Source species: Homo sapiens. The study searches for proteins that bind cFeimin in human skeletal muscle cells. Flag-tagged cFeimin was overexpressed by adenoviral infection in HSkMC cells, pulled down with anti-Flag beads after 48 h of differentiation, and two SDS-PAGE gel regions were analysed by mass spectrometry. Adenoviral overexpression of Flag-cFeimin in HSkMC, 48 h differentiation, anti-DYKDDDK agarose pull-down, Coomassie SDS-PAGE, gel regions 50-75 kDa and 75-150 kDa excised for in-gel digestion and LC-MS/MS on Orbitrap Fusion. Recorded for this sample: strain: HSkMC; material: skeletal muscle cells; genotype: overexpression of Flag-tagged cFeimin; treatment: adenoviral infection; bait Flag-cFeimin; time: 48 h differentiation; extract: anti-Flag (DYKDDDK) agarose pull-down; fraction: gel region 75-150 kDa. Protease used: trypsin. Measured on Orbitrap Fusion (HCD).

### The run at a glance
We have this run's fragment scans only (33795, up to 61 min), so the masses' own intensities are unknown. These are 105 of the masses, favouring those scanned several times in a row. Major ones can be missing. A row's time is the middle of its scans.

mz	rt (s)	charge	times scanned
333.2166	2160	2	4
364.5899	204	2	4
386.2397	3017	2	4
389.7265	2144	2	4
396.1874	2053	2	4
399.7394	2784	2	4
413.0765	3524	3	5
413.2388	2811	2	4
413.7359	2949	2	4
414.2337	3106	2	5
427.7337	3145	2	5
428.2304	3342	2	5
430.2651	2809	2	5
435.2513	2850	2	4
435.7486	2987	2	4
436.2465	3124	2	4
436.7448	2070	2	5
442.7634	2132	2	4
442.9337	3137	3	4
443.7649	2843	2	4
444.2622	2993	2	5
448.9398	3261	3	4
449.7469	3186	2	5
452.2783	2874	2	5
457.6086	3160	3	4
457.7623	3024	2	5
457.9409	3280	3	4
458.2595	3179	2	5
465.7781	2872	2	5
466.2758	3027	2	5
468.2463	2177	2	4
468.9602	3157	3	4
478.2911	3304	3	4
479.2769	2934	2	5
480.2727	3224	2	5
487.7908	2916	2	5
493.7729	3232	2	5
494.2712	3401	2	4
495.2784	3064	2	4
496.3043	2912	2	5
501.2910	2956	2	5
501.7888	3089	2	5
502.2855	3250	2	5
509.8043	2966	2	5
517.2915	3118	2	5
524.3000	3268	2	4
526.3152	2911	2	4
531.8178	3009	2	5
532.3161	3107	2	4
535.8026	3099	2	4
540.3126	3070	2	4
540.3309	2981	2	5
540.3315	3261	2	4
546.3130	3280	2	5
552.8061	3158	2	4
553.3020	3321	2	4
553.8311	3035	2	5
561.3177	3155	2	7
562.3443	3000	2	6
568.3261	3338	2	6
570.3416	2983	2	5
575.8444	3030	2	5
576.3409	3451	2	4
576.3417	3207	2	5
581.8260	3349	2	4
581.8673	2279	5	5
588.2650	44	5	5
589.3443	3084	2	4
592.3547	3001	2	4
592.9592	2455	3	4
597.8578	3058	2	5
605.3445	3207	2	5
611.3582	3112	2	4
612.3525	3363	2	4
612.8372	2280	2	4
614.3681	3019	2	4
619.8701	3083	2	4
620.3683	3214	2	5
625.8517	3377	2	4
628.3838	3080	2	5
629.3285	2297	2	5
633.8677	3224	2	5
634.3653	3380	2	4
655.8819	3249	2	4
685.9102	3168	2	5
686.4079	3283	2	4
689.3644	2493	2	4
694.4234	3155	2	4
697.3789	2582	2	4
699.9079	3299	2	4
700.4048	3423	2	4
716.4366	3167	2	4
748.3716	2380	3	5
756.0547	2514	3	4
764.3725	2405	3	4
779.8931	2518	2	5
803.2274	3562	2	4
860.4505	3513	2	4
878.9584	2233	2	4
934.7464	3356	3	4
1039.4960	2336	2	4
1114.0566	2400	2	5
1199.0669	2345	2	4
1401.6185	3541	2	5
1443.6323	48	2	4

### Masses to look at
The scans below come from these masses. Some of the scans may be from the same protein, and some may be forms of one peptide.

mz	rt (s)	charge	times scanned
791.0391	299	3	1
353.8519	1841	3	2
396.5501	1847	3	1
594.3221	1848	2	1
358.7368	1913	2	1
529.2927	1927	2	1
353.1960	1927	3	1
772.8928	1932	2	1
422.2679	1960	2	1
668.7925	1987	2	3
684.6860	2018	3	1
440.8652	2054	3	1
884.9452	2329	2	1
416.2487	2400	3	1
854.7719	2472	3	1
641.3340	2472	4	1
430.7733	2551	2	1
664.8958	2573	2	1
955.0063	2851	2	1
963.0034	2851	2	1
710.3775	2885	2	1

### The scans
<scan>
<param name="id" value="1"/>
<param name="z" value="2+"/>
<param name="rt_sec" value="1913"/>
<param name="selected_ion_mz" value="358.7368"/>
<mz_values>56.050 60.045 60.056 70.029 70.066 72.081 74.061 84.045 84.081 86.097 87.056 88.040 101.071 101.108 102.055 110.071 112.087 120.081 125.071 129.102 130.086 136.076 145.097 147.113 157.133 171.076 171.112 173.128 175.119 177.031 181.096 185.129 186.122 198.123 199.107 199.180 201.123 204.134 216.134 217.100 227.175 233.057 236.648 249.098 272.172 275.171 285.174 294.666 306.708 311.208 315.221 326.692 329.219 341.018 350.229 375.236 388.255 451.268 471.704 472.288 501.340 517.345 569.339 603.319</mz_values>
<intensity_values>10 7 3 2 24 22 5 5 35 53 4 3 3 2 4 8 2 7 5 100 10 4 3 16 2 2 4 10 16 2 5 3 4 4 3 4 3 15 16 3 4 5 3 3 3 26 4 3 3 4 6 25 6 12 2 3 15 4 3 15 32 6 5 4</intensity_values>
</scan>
Rank 1: SKLIAGK [firm, 99%]
Annotation: 147.11 y1; 204.13 y2; 275.17 y3; 388.26 y4; 501.34 y5; 315.22 y6²⁺; 216.13 b2; 329.22 b3; 129.10 y1-H2O; 130.09 y1-NH3; 186.12 y2-H2O; 306.71 y6-NH3²⁺; 198.12 b2-H2O; 199.11 b2-NH3; 311.21 b3-H2O; 60.05 a1; 84.08 immonium K-NH3; 86.10 immonium L/I; 101.11 immonium K

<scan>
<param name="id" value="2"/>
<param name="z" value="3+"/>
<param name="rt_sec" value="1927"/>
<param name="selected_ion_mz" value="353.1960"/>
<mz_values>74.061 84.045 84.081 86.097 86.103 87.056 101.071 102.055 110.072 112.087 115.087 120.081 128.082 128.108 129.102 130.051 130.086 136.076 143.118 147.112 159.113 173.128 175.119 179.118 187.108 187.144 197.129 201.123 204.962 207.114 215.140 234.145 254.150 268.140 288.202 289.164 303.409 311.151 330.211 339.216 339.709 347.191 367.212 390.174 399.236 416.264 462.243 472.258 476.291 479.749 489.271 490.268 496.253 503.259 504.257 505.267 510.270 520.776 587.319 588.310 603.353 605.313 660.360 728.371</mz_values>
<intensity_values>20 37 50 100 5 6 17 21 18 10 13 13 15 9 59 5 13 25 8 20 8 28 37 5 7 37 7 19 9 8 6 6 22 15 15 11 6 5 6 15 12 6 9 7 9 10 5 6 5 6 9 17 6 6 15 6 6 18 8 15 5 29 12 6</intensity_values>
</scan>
Rank 1: QRVEEQLR [good, 90%]
Annotation: 175.12 y1; 288.20 y2; 416.26 y3; 399.24 y3-NH3; 268.14 b2-NH3; 367.21 b3-NH3; 496.25 b4-NH3; 101.07 a1; 347.19 prec-H2O³⁺; 84.05 immonium E-H2O; 86.10 immonium L/I; 102.06 immonium E; 112.09 immonium R-NH3

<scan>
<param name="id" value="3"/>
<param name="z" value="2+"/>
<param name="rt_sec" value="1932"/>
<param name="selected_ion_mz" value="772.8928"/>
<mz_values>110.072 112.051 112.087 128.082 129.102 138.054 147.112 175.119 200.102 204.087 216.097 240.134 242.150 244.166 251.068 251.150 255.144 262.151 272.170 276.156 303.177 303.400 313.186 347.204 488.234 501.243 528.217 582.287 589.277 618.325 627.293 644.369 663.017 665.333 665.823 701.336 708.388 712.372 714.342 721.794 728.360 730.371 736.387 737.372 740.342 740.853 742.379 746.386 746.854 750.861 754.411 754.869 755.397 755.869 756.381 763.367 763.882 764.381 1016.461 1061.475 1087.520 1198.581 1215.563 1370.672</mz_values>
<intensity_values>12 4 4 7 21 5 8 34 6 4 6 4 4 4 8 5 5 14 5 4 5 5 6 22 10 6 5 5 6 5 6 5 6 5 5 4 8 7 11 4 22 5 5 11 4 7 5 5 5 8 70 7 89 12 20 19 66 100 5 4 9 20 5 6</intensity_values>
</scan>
Rank 1: QALQASQAERDTAR [good, 90%]
Annotation: 175.12 y1; 347.20 y3; 618.33 y5; 200.10 b2; 313.19 b3; 1198.58 b11; 1370.67 b13; 1087.52 y10-NH3; 1215.56 y11-NH3; 582.29 b6-NH3; 763.88 prec-H2O²⁺; 764.38 prec-NH3²⁺; 112.09 immonium R-NH3

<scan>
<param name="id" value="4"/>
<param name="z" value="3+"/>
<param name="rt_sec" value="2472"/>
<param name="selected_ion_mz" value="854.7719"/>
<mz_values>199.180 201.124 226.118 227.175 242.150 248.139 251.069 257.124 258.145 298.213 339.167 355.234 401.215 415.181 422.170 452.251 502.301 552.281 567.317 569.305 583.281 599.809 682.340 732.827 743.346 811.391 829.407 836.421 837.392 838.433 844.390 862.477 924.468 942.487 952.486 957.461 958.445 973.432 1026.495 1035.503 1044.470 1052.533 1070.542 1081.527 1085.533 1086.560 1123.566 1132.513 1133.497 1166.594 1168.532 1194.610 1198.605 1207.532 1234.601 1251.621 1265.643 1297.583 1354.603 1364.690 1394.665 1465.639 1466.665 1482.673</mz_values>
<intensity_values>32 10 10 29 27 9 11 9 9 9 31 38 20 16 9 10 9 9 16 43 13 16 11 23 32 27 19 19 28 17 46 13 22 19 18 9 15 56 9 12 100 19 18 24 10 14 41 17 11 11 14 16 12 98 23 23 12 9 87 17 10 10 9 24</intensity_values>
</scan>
Rank 1: IGEDSKQALQQLQAQLEDYKEK [firm, 99%]
Annotation: 567.32 y4; 682.34 y5; 811.39 y6; 924.47 y7; 1052.53 y8; 1123.57 y9; 1251.62 y10; 1364.69 y11; 415.18 b4; 829.41 b8; 942.49 b9; 1070.54 b10; 1198.61 b11; 599.81 b11²⁺; 258.15 y2-H2O; 1035.50 y8-NH3; 1234.60 y10-NH3

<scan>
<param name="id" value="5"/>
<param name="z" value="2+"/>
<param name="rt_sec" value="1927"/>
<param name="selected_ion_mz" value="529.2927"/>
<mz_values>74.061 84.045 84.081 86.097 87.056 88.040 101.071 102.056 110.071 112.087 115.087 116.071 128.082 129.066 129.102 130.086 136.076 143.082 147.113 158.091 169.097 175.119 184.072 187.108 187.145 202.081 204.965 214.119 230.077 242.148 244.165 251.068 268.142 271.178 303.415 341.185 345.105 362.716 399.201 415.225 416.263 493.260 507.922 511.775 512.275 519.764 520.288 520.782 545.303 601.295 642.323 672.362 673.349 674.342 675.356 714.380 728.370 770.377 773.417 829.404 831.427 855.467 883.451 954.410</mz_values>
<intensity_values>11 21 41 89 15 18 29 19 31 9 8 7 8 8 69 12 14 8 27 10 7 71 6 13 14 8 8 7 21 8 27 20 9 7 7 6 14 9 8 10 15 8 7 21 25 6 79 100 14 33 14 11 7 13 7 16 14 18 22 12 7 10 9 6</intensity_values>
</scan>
Rank 1: QRVEEQLR [firm, 99%]
Annotation: 175.12 y1; 416.26 y3; 545.30 y4; 674.34 y5; 773.42 y6; 642.32 b5; 770.38 b6; 883.45 b7; 158.09 y1-NH3; 271.18 y2-NH3; 268.14 b2-NH3; 101.07 a1; 855.47 a7; 520.29 prec-H2O²⁺; 520.78 prec-NH3²⁺; 242.15 int(QL); 84.05 immonium E-H2O; 86.10 immonium L/I; 102.06 immonium E; 112.09 immonium R-NH3

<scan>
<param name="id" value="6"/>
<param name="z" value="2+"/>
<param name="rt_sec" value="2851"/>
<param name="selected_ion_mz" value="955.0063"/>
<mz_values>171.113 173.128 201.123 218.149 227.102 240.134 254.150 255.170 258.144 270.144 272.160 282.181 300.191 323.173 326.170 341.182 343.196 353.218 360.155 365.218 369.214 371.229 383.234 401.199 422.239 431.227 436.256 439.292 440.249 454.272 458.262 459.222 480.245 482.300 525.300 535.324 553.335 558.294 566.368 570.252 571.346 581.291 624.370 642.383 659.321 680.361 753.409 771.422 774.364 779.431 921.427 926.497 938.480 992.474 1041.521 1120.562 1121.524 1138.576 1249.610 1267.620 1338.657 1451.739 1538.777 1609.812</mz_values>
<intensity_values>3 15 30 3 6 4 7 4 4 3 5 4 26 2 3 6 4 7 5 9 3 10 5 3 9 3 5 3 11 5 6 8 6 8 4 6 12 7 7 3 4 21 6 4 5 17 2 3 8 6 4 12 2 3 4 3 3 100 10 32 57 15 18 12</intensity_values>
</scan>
Rank 1: SLVASLAEPDFVVTDFAK [firm, 99%]
Annotation: 218.15 y2; 365.22 y3; 480.25 y4; 581.29 y5; 680.36 y6; 779.43 y7; 926.50 y8; 1041.52 y9; 1138.58 y10; 1267.62 y11; 1338.66 y12; 1451.74 y13; 1538.78 y14; 1609.81 y15; 201.12 b2; 300.19 b3; 371.23 b4; 458.26 b5; 571.35 b6; 642.38 b7; 771.42 b8; 1120.56 y10-H2O; 1249.61 y11-H2O; 282.18 b3-H2O; 353.22 b4-H2O; 440.25 b5-H2O; 553.34 b6-H2O; 624.37 b7-H2O; 753.41 b8-H2O; 173.13 a2; 171.11 int(VA); 227.10 int(EP); 240.13 int(VAS-H2O); 254.15 int(ASL-H2O); 258.14 int(VAS); 272.16 int(ASL); 343.20 int(ASLA); 360.16 int(PDF); 459.22 int(PDFV); 558.29 int(PDFVV)

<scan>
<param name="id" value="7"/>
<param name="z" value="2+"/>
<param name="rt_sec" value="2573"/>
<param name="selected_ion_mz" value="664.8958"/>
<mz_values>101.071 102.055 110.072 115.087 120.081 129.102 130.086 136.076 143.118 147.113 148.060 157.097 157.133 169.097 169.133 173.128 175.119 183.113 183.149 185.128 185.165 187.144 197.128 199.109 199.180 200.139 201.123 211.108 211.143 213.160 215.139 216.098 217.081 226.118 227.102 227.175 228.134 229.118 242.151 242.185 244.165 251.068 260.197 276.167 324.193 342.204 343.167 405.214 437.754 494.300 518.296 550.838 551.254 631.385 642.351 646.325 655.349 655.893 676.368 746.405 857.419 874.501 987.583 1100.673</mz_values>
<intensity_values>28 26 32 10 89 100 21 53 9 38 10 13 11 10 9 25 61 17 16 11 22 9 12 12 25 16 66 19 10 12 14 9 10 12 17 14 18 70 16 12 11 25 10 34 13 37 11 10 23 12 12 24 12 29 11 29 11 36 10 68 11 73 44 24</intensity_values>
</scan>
Rank 1: EVLLKDLLETR [firm, 99%]
Annotation: 175.12 y1; 276.17 y2; 405.21 y3; 518.30 y4; 631.39 y5; 746.41 y6; 874.50 y7; 437.75 y7²⁺; 987.58 y8; 494.30 y8²⁺; 1100.67 y9; 550.84 y9²⁺; 229.12 b2; 342.20 b3; 211.11 b2-H2O; 324.19 b3-H2O; 102.06 a1; 201.12 a2; 655.89 prec-H2O²⁺; 185.17 int(VL-CO); 199.18 int(LL-CO); 213.16 int(VL); 227.18 int(LL); 242.19 int(LK)

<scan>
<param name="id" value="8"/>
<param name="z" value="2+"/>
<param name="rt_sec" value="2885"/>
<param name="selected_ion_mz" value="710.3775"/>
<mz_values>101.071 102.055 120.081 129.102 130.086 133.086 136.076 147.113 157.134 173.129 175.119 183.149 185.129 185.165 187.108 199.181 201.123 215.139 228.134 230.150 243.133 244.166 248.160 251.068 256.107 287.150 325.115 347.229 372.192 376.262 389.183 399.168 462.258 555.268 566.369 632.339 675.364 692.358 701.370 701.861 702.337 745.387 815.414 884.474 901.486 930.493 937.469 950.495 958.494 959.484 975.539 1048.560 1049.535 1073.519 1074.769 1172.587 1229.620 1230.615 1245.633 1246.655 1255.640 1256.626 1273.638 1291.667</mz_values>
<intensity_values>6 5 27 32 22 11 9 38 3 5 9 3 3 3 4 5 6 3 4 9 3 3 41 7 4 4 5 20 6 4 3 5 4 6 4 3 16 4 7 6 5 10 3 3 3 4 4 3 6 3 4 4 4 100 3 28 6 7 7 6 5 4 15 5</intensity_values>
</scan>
Rank 1: [Gln->pyro-Glu]-QFLFRPWDVTK [firm, 99%]
Annotation: 147.11 y1; 248.16 y2; 347.23 y3; 462.26 y4; 745.39 y6; 901.49 y7; 1048.56 y8; 372.19 b3; 675.36 b5; 958.49 b7; 1073.52 b8; 1172.59 b9; 1273.64 b10; 129.10 y1-H2O; 130.09 y1-NH3; 230.15 y2-H2O; 930.49 a7; 1245.63 a10; 701.37 prec-H2O²⁺; 701.86 prec-NH3²⁺; 173.13 int(VT-CO); 201.12 int(VT); 399.17 int(PWD); 555.27 int(RPWD); 101.07 immonium Q; 120.08 immonium F

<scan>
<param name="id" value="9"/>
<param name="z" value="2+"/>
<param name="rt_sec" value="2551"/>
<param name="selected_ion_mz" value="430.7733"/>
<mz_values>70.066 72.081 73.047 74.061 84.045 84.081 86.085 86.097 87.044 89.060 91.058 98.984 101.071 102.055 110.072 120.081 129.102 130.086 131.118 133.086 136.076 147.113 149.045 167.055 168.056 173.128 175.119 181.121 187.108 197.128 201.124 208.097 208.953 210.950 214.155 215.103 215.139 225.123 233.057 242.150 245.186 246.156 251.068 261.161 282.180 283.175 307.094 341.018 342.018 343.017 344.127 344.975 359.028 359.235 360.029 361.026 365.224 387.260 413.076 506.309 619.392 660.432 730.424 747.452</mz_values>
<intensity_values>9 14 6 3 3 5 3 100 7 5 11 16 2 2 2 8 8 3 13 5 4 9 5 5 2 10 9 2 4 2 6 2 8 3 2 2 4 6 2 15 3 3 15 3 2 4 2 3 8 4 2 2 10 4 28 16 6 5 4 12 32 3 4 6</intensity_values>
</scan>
Rank 1: IQLFLAR [firm, 98%]
Annotation: 175.12 y1; 246.16 y2; 506.31 y4; 619.39 y5; 747.45 y6; 242.15 b2; 730.42 y6-NH3; 225.12 b2-NH3; 214.16 a2; 84.05 immonium Q-NH3; 86.10 immonium L/I; 101.07 immonium Q; 120.08 immonium F

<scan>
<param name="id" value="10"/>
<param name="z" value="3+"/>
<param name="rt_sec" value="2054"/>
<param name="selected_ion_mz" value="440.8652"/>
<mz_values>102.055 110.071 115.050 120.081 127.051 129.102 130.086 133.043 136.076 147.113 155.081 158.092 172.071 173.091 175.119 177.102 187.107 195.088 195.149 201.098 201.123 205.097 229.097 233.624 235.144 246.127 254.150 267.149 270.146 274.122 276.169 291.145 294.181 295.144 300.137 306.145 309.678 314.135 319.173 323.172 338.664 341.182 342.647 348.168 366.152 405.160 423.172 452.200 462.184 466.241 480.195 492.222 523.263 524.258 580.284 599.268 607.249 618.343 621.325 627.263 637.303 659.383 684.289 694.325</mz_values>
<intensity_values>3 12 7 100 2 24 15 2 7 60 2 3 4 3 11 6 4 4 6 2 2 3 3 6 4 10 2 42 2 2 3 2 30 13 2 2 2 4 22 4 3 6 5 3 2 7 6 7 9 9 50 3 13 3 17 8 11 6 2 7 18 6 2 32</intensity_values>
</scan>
Rank 1: HGGGGGGFGGGGFGSR [firm, 99%]
Annotation: 175.12 y1; 319.17 y3; 466.24 y4; 233.62 y4²⁺; 523.26 y5; 580.28 y6; 637.30 y7; 694.33 y8; 195.09 b2; 366.15 b5; 423.17 b6; 480.20 b7; 627.26 b8; 314.14 b8²⁺; 684.29 b9; 342.65 b9²⁺; 158.09 y1-NH3; 338.66 y8-H2O²⁺; 405.16 b6-H2O; 462.18 b7-H2O; 452.20 a7; 599.27 a8; 115.05 int(GG); 172.07 int(GGG); 177.10 int(GF-CO); 205.10 int(GF); 110.07 immonium H; 120.08 immonium F

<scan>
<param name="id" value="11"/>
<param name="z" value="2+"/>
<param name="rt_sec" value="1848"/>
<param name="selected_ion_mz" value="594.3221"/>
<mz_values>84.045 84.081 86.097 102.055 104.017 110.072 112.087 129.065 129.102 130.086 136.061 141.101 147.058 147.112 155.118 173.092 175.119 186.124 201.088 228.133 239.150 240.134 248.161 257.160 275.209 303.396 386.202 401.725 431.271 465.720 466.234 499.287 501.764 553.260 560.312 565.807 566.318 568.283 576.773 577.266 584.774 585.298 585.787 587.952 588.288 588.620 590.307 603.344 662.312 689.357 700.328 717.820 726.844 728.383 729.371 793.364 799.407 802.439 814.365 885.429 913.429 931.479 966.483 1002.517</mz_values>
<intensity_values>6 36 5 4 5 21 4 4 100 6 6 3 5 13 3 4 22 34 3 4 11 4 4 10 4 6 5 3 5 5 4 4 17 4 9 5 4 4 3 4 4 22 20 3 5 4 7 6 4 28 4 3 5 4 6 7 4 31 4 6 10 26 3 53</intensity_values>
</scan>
Rank 1: GKAELEEQKR [firm, 99%]
Annotation: 175.12 y1; 431.27 y3; 560.31 y4; 689.36 y5; 802.44 y6; 401.73 y6²⁺; 931.48 y7; 1002.52 y8; 501.76 y8²⁺; 565.81 y9²⁺; 186.12 b2; 257.16 b3; 386.20 b4; 499.29 b5; 885.43 b8; 239.15 b3-H2O; 240.13 b3-NH3; 173.09 int(AE-CO); 201.09 int(AE); 84.05 immonium E-H2O; 84.08 immonium K-NH3; 86.10 immonium L/I; 102.06 immonium E; 112.09 immonium R-NH3

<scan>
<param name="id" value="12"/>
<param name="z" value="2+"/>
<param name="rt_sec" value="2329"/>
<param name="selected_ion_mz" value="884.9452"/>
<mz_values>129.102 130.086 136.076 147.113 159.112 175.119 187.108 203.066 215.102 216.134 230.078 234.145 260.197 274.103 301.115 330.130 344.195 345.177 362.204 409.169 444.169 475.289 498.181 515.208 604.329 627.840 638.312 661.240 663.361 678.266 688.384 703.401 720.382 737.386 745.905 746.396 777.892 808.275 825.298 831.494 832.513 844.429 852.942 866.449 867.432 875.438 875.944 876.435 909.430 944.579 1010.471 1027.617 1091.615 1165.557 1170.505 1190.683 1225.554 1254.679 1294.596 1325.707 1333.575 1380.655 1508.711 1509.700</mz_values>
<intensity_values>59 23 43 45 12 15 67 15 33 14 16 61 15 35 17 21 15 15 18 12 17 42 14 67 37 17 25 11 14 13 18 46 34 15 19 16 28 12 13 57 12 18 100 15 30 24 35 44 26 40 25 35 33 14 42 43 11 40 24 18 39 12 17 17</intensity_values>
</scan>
Rank 1: DVDNAYM[Oxidation]IKVELQSK [firm, 99%]
Annotation: 147.11 y1; 234.15 y2; 362.20 y3; 475.29 y4; 604.33 y5; 703.40 y6; 831.49 y7; 944.58 y8; 1091.62 y9; 1254.68 y10; 627.84 y10²⁺; 1325.71 y11; 663.36 y11²⁺; 720.38 y12²⁺; 777.89 y13²⁺; 215.10 b2; 330.13 b3; 444.17 b4; 515.21 b5; 678.27 b6; 825.30 b7; 1165.56 b10; 1294.60 b11; 129.10 y1-H2O; 130.09 y1-NH3; 216.13 y2-H2O; 344.20 y3-H2O; 345.18 y3-NH3; 1027.62 y9-CH4SO; 1190.68 y10-CH4SO; 688.38 y12-CH4SO²⁺; 498.18 b5-NH3; 661.24 b6-NH3; 808.28 b7-NH3; 187.11 a2; 852.94 prec-CH4SO²⁺; 875.94 prec-H2O²⁺; 876.44 prec-NH3²⁺; 230.08 int(DN); 301.12 int(DNA); 136.08 immonium Y

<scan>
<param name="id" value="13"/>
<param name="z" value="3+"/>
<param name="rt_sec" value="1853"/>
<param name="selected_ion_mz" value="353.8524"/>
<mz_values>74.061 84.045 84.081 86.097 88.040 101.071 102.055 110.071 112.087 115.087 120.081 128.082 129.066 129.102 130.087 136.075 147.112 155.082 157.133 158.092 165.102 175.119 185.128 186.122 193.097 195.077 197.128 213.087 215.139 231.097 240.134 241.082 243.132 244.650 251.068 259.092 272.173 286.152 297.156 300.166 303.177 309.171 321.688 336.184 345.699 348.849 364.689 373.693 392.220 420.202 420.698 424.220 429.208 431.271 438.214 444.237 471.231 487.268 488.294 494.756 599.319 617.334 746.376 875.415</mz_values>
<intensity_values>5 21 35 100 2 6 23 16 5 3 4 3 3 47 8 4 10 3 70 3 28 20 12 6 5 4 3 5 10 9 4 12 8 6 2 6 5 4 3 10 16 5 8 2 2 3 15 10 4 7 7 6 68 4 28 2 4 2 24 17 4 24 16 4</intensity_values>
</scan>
Rank 1: ALEEEGKQR [firm, 99%]
Annotation: 175.12 y1; 303.18 y2; 431.27 y3; 488.29 y4; 244.65 y4²⁺; 617.33 y5; 309.17 y5²⁺; 746.38 y6; 373.69 y6²⁺; 875.42 y7; 438.21 y7²⁺; 494.76 y8²⁺; 185.13 b2; 158.09 y1-NH3; 286.15 y2-NH3; 599.32 y5-H2O; 300.17 y5-H2O²⁺; 364.69 y6-H2O²⁺; 429.21 y7-H2O²⁺; 157.13 a2; 186.12 int(GK); 215.14 int(LE-CO); 231.10 int(EE-CO); 241.08 int(EE-H2O); 243.13 int(LE); 259.09 int(EE); 84.05 immonium E-H2O; 84.08 immonium K-NH3; 86.10 immonium L/I; 101.07 immonium Q; 102.06 immonium E; 112.09 immonium R-NH3

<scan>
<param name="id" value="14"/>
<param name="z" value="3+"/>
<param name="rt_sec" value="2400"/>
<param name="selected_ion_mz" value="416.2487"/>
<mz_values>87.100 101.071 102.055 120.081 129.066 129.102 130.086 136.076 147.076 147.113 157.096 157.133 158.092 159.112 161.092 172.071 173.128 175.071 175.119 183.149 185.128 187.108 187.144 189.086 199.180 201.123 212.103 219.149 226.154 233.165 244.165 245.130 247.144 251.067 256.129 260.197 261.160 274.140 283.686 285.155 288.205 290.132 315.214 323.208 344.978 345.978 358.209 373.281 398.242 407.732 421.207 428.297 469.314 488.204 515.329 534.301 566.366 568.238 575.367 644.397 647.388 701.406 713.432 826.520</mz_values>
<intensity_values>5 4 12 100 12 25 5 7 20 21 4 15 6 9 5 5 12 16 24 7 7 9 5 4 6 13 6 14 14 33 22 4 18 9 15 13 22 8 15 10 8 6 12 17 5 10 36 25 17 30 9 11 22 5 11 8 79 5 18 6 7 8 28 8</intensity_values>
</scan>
Rank 1: SSVFIFPPKPK [firm, 99%]
Annotation: 147.11 y1; 244.17 y2; 469.31 y4; 566.37 y5; 283.69 y5²⁺; 713.43 y6; 826.52 y7; 175.07 b2; 274.14 b3; 421.21 b4; 129.10 y1-H2O; 130.09 y1-NH3; 226.15 y2-H2O; 256.13 b3-H2O; 147.08 a2; 323.21 int(PPK); 120.08 immonium F

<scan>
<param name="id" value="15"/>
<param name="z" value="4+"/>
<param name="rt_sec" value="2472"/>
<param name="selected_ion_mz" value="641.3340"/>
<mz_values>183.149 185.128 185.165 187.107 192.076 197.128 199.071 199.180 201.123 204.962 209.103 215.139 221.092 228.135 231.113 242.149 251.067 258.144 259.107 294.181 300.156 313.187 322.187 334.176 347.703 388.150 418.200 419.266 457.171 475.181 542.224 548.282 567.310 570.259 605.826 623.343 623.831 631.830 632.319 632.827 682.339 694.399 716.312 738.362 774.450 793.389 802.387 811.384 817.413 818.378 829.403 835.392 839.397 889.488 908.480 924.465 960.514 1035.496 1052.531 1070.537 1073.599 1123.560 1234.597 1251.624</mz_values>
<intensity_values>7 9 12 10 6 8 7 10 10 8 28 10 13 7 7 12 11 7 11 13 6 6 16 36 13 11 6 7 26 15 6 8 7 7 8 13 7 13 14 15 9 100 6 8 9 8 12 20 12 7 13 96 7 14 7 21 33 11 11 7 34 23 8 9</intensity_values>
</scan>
The same neutral mass as scan 4, in a different charge state and at about the same time. Shared peaks include scan 4's b10, y4, y5, y6, y7, y8, y9 and y10.
Rank 1: IGEDSKQALQQLQAQLEDYKEK [good, 90%]
Annotation: 567.31 y4; 682.34 y5; 811.38 y6; 924.47 y7; 1052.53 y8; 1123.56 y9; 1251.62 y10; 300.16 b3; 829.40 b8; 1070.54 b10; 258.14 y2-H2O; 1035.50 y8-NH3; 1234.60 y10-NH3; 738.36 y12-NH3²⁺; 802.39 y13-NH3²⁺

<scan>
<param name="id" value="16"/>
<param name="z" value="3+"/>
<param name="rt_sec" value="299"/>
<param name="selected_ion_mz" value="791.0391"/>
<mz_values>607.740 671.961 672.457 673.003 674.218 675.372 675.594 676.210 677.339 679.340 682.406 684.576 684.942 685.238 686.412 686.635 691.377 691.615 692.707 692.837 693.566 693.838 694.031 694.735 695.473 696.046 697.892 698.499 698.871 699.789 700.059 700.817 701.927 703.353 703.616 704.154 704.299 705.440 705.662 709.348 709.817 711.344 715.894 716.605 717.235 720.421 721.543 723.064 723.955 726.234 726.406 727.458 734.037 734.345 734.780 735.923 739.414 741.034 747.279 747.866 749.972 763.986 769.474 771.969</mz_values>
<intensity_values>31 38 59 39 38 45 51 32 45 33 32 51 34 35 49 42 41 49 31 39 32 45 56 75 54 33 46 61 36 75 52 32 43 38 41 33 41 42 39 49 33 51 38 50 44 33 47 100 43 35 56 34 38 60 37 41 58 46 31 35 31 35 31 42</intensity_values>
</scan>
Rank 1: unassigned

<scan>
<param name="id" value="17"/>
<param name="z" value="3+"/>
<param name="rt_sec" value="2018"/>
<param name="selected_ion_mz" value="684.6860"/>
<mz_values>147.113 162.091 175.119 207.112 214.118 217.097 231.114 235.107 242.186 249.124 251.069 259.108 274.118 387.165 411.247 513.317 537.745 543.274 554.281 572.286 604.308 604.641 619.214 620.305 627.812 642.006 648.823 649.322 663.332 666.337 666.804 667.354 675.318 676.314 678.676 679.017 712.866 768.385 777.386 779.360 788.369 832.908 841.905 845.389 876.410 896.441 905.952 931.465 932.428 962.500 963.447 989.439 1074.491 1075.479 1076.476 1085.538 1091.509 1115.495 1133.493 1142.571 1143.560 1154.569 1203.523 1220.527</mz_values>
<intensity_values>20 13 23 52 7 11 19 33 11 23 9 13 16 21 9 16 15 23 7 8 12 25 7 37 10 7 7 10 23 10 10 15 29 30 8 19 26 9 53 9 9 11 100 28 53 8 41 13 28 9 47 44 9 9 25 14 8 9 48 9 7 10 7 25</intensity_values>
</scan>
Rank 1: GALKEEVASRDQEVEHVR [firm, 99%]
Annotation: 175.12 y1; 411.25 y3; 627.81 y10²⁺; 663.33 y11²⁺; 712.87 y12²⁺; 777.39 y13²⁺; 841.91 y14²⁺; 905.95 y15²⁺; 604.31 y15³⁺; 962.50 y16²⁺; 832.91 y14-H2O²⁺; 678.68 prec-H2O³⁺; 679.02 prec-NH3³⁺; 604.64 y15³⁺+i

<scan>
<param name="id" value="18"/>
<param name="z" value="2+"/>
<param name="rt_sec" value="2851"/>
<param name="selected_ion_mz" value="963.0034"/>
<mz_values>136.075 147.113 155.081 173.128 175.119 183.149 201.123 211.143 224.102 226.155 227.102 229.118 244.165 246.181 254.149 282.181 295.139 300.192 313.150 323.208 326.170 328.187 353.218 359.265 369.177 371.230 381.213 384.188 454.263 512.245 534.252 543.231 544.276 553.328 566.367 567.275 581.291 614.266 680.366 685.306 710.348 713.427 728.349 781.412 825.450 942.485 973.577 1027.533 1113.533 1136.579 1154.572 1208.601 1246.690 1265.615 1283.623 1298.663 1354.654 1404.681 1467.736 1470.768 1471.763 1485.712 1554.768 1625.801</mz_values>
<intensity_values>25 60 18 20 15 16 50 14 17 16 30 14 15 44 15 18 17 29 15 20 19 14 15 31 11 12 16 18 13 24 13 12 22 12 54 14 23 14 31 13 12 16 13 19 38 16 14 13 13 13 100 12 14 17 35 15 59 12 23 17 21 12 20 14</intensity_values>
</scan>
Rank 1: SLVASLAEP[Oxidation]DFVVTDFAK [tentative, 50%]
Annotation: 147.11 y1; 581.29 y5; 680.37 y6; 1154.57 y10; 1283.62 y11; 1354.65 y12; 1467.74 y13; 1554.77 y14; 1625.80 y15; 201.12 b2; 300.19 b3; 371.23 b4; 1265.62 y11-H2O; 282.18 b3-H2O; 353.22 b4-H2O; 173.13 a2

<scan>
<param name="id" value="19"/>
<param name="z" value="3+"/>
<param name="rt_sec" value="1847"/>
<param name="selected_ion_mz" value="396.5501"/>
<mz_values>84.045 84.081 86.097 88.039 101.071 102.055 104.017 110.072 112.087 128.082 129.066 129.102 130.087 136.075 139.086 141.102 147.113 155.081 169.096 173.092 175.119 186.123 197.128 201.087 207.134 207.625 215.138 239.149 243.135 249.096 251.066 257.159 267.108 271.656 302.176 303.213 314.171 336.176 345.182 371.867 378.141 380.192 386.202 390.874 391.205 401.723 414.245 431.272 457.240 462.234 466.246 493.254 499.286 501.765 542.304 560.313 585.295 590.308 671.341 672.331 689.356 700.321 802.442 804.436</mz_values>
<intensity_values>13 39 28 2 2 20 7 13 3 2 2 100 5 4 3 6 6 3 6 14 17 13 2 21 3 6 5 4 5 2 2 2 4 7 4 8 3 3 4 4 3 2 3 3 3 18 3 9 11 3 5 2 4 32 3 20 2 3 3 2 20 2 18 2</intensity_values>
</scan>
The same neutral mass as scan 11, in a different charge state and at about the same time. Shared peaks include scan 11's b5, y1, y3, y4, y5, y6, y6²⁺ and y8²⁺.
Rank 1: GKAELEEQKR [firm, 99%]
Annotation: 175.12 y1; 303.21 y2; 431.27 y3; 560.31 y4; 689.36 y5; 345.18 y5²⁺; 802.44 y6; 401.72 y6²⁺; 466.25 y7²⁺; 501.77 y8²⁺; 186.12 b2; 257.16 b3; 386.20 b4; 499.29 b5; 414.25 y3-NH3; 207.63 y3-NH3²⁺; 542.30 y4-H2O; 271.66 y4-H2O²⁺; 671.34 y5-H2O; 672.33 y5-NH3; 336.18 y5-H2O²⁺; 457.24 y7-H2O²⁺; 493.25 y8-NH3²⁺; 169.10 b2-NH3; 239.15 b3-H2O; 390.87 prec-NH3³⁺; 173.09 int(AE-CO); 201.09 int(AE); 215.14 int(EL-CO); 243.14 int(EL); 314.17 int(AEL); 84.05 immonium E-H2O; 84.08 immonium K-NH3; 86.10 immonium L/I; 101.07 immonium Q; 102.06 immonium E; 112.09 immonium R-NH3; 391.21 prec-NH3³⁺+i

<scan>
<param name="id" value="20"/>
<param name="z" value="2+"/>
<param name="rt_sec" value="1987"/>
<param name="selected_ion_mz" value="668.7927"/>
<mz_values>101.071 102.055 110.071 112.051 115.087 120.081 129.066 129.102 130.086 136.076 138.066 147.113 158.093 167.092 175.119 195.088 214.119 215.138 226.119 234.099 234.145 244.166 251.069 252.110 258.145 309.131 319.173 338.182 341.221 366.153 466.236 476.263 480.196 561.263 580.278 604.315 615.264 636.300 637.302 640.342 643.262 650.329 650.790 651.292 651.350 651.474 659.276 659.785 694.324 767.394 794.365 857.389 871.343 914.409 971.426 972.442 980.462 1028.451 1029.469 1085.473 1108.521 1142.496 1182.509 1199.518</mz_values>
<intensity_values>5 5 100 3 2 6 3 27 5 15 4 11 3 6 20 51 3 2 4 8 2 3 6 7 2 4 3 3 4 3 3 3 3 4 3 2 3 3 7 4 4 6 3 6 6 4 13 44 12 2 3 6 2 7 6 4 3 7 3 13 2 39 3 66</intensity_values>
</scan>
Rank 1: no peptide assigned

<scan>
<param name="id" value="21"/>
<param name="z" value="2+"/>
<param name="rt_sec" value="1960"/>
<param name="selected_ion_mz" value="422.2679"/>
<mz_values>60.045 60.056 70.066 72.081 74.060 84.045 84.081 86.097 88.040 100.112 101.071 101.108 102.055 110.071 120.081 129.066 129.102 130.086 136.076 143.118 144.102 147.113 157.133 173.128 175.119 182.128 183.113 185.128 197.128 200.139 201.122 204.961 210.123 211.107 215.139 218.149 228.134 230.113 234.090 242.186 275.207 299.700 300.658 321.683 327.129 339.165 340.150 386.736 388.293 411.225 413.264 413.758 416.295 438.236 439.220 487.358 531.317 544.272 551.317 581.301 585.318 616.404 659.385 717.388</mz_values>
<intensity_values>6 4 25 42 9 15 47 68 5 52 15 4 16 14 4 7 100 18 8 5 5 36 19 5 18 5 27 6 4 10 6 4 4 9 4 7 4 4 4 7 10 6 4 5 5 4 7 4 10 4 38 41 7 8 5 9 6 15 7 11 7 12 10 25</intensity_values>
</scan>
Rank 1: QVEVLKK [firm, 99%]
Annotation: 147.11 y1; 275.21 y2; 388.29 y3; 487.36 y4; 616.40 y5; 228.13 b2; 129.10 y1-H2O; 130.09 y1-NH3; 299.70 y5-H2O²⁺; 210.12 b2-H2O; 211.11 b2-NH3; 339.17 b3-H2O; 340.15 b3-NH3; 438.24 b4-H2O; 439.22 b4-NH3; 551.32 b5-H2O; 101.07 a1; 200.14 a2; 413.26 prec-H2O²⁺; 413.76 prec-NH3²⁺; 72.08 immonium V; 84.05 immonium E-H2O; 84.08 immonium K-NH3; 86.10 immonium L/I; 101.11 immonium K; 102.06 immonium E

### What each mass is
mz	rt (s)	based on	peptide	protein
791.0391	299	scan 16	no label	-
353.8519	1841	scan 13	ALEEEGKQR	CGN
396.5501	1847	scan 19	GKAELEEQKR	CGN
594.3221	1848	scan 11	GKAELEEQKR	CGN
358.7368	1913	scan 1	SKLIAGK	UBA1
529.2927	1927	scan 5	QRVEEQLR	CGN
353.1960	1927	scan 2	QRVEEQLR	CGN
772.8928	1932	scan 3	QALQASQAERDTAR	CGN
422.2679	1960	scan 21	QVEVLKK	CGN
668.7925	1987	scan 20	no label	-
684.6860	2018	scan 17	GALKEEVASRDQEVEHVR	CGN
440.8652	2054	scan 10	HGGGGGGFGGGGFGSR	KRT2 (or a close relative), a contaminant
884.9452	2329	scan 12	DVDNAYM[Oxidation]IKVELQSK	KRT2 (or a close relative), a contaminant
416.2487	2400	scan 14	SSVFIFPPKPK	-
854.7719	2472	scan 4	IGEDSKQALQQLQAQLEDYKEK	CGN
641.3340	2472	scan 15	IGEDSKQALQQLQAQLEDYKEK	CGN
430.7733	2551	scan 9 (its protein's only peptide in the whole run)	IQLFLAR	THOC1 (rests on one peptide)
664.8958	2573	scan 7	EVLLKDLLETR	CGN
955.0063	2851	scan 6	SLVASLAEPDFVVTDFAK	UBA1
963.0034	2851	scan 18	SLVASLAEP[Oxidation]DFVVTDFAK (only a guess)	UBA1, if the peptide is right
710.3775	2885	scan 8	[Gln->pyro-Glu]-QFLFRPWDVTK	UBA1

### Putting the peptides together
- Scans 1, 6 and 8: 3 peptides of Ubiquitin-like modifier-activating enzyme 1 (UBA1, P22314). These scans cover residues 305-322, 516-526 and 883-889 of its 1058 residues. Scan 18 may belong here too.
- Scans 2, 3, 4, 5, 7, 11, 13, 15, 17, 19 and 21: 8 peptides of Cingulin (CGN, Q9P2M7). These scans cover residues 463-473, 484-491, 502-519, 626-632, 822-830, 836-845, 861-882 and 920-933 of its 1203 residues.
- Scans 10 and 12: 2 peptides of Keratin, type II cytoskeletal 2 epidermal (KRT2, P35908), a common contaminant. These scans cover residues 46-61 and 288-302 of its 639 residues.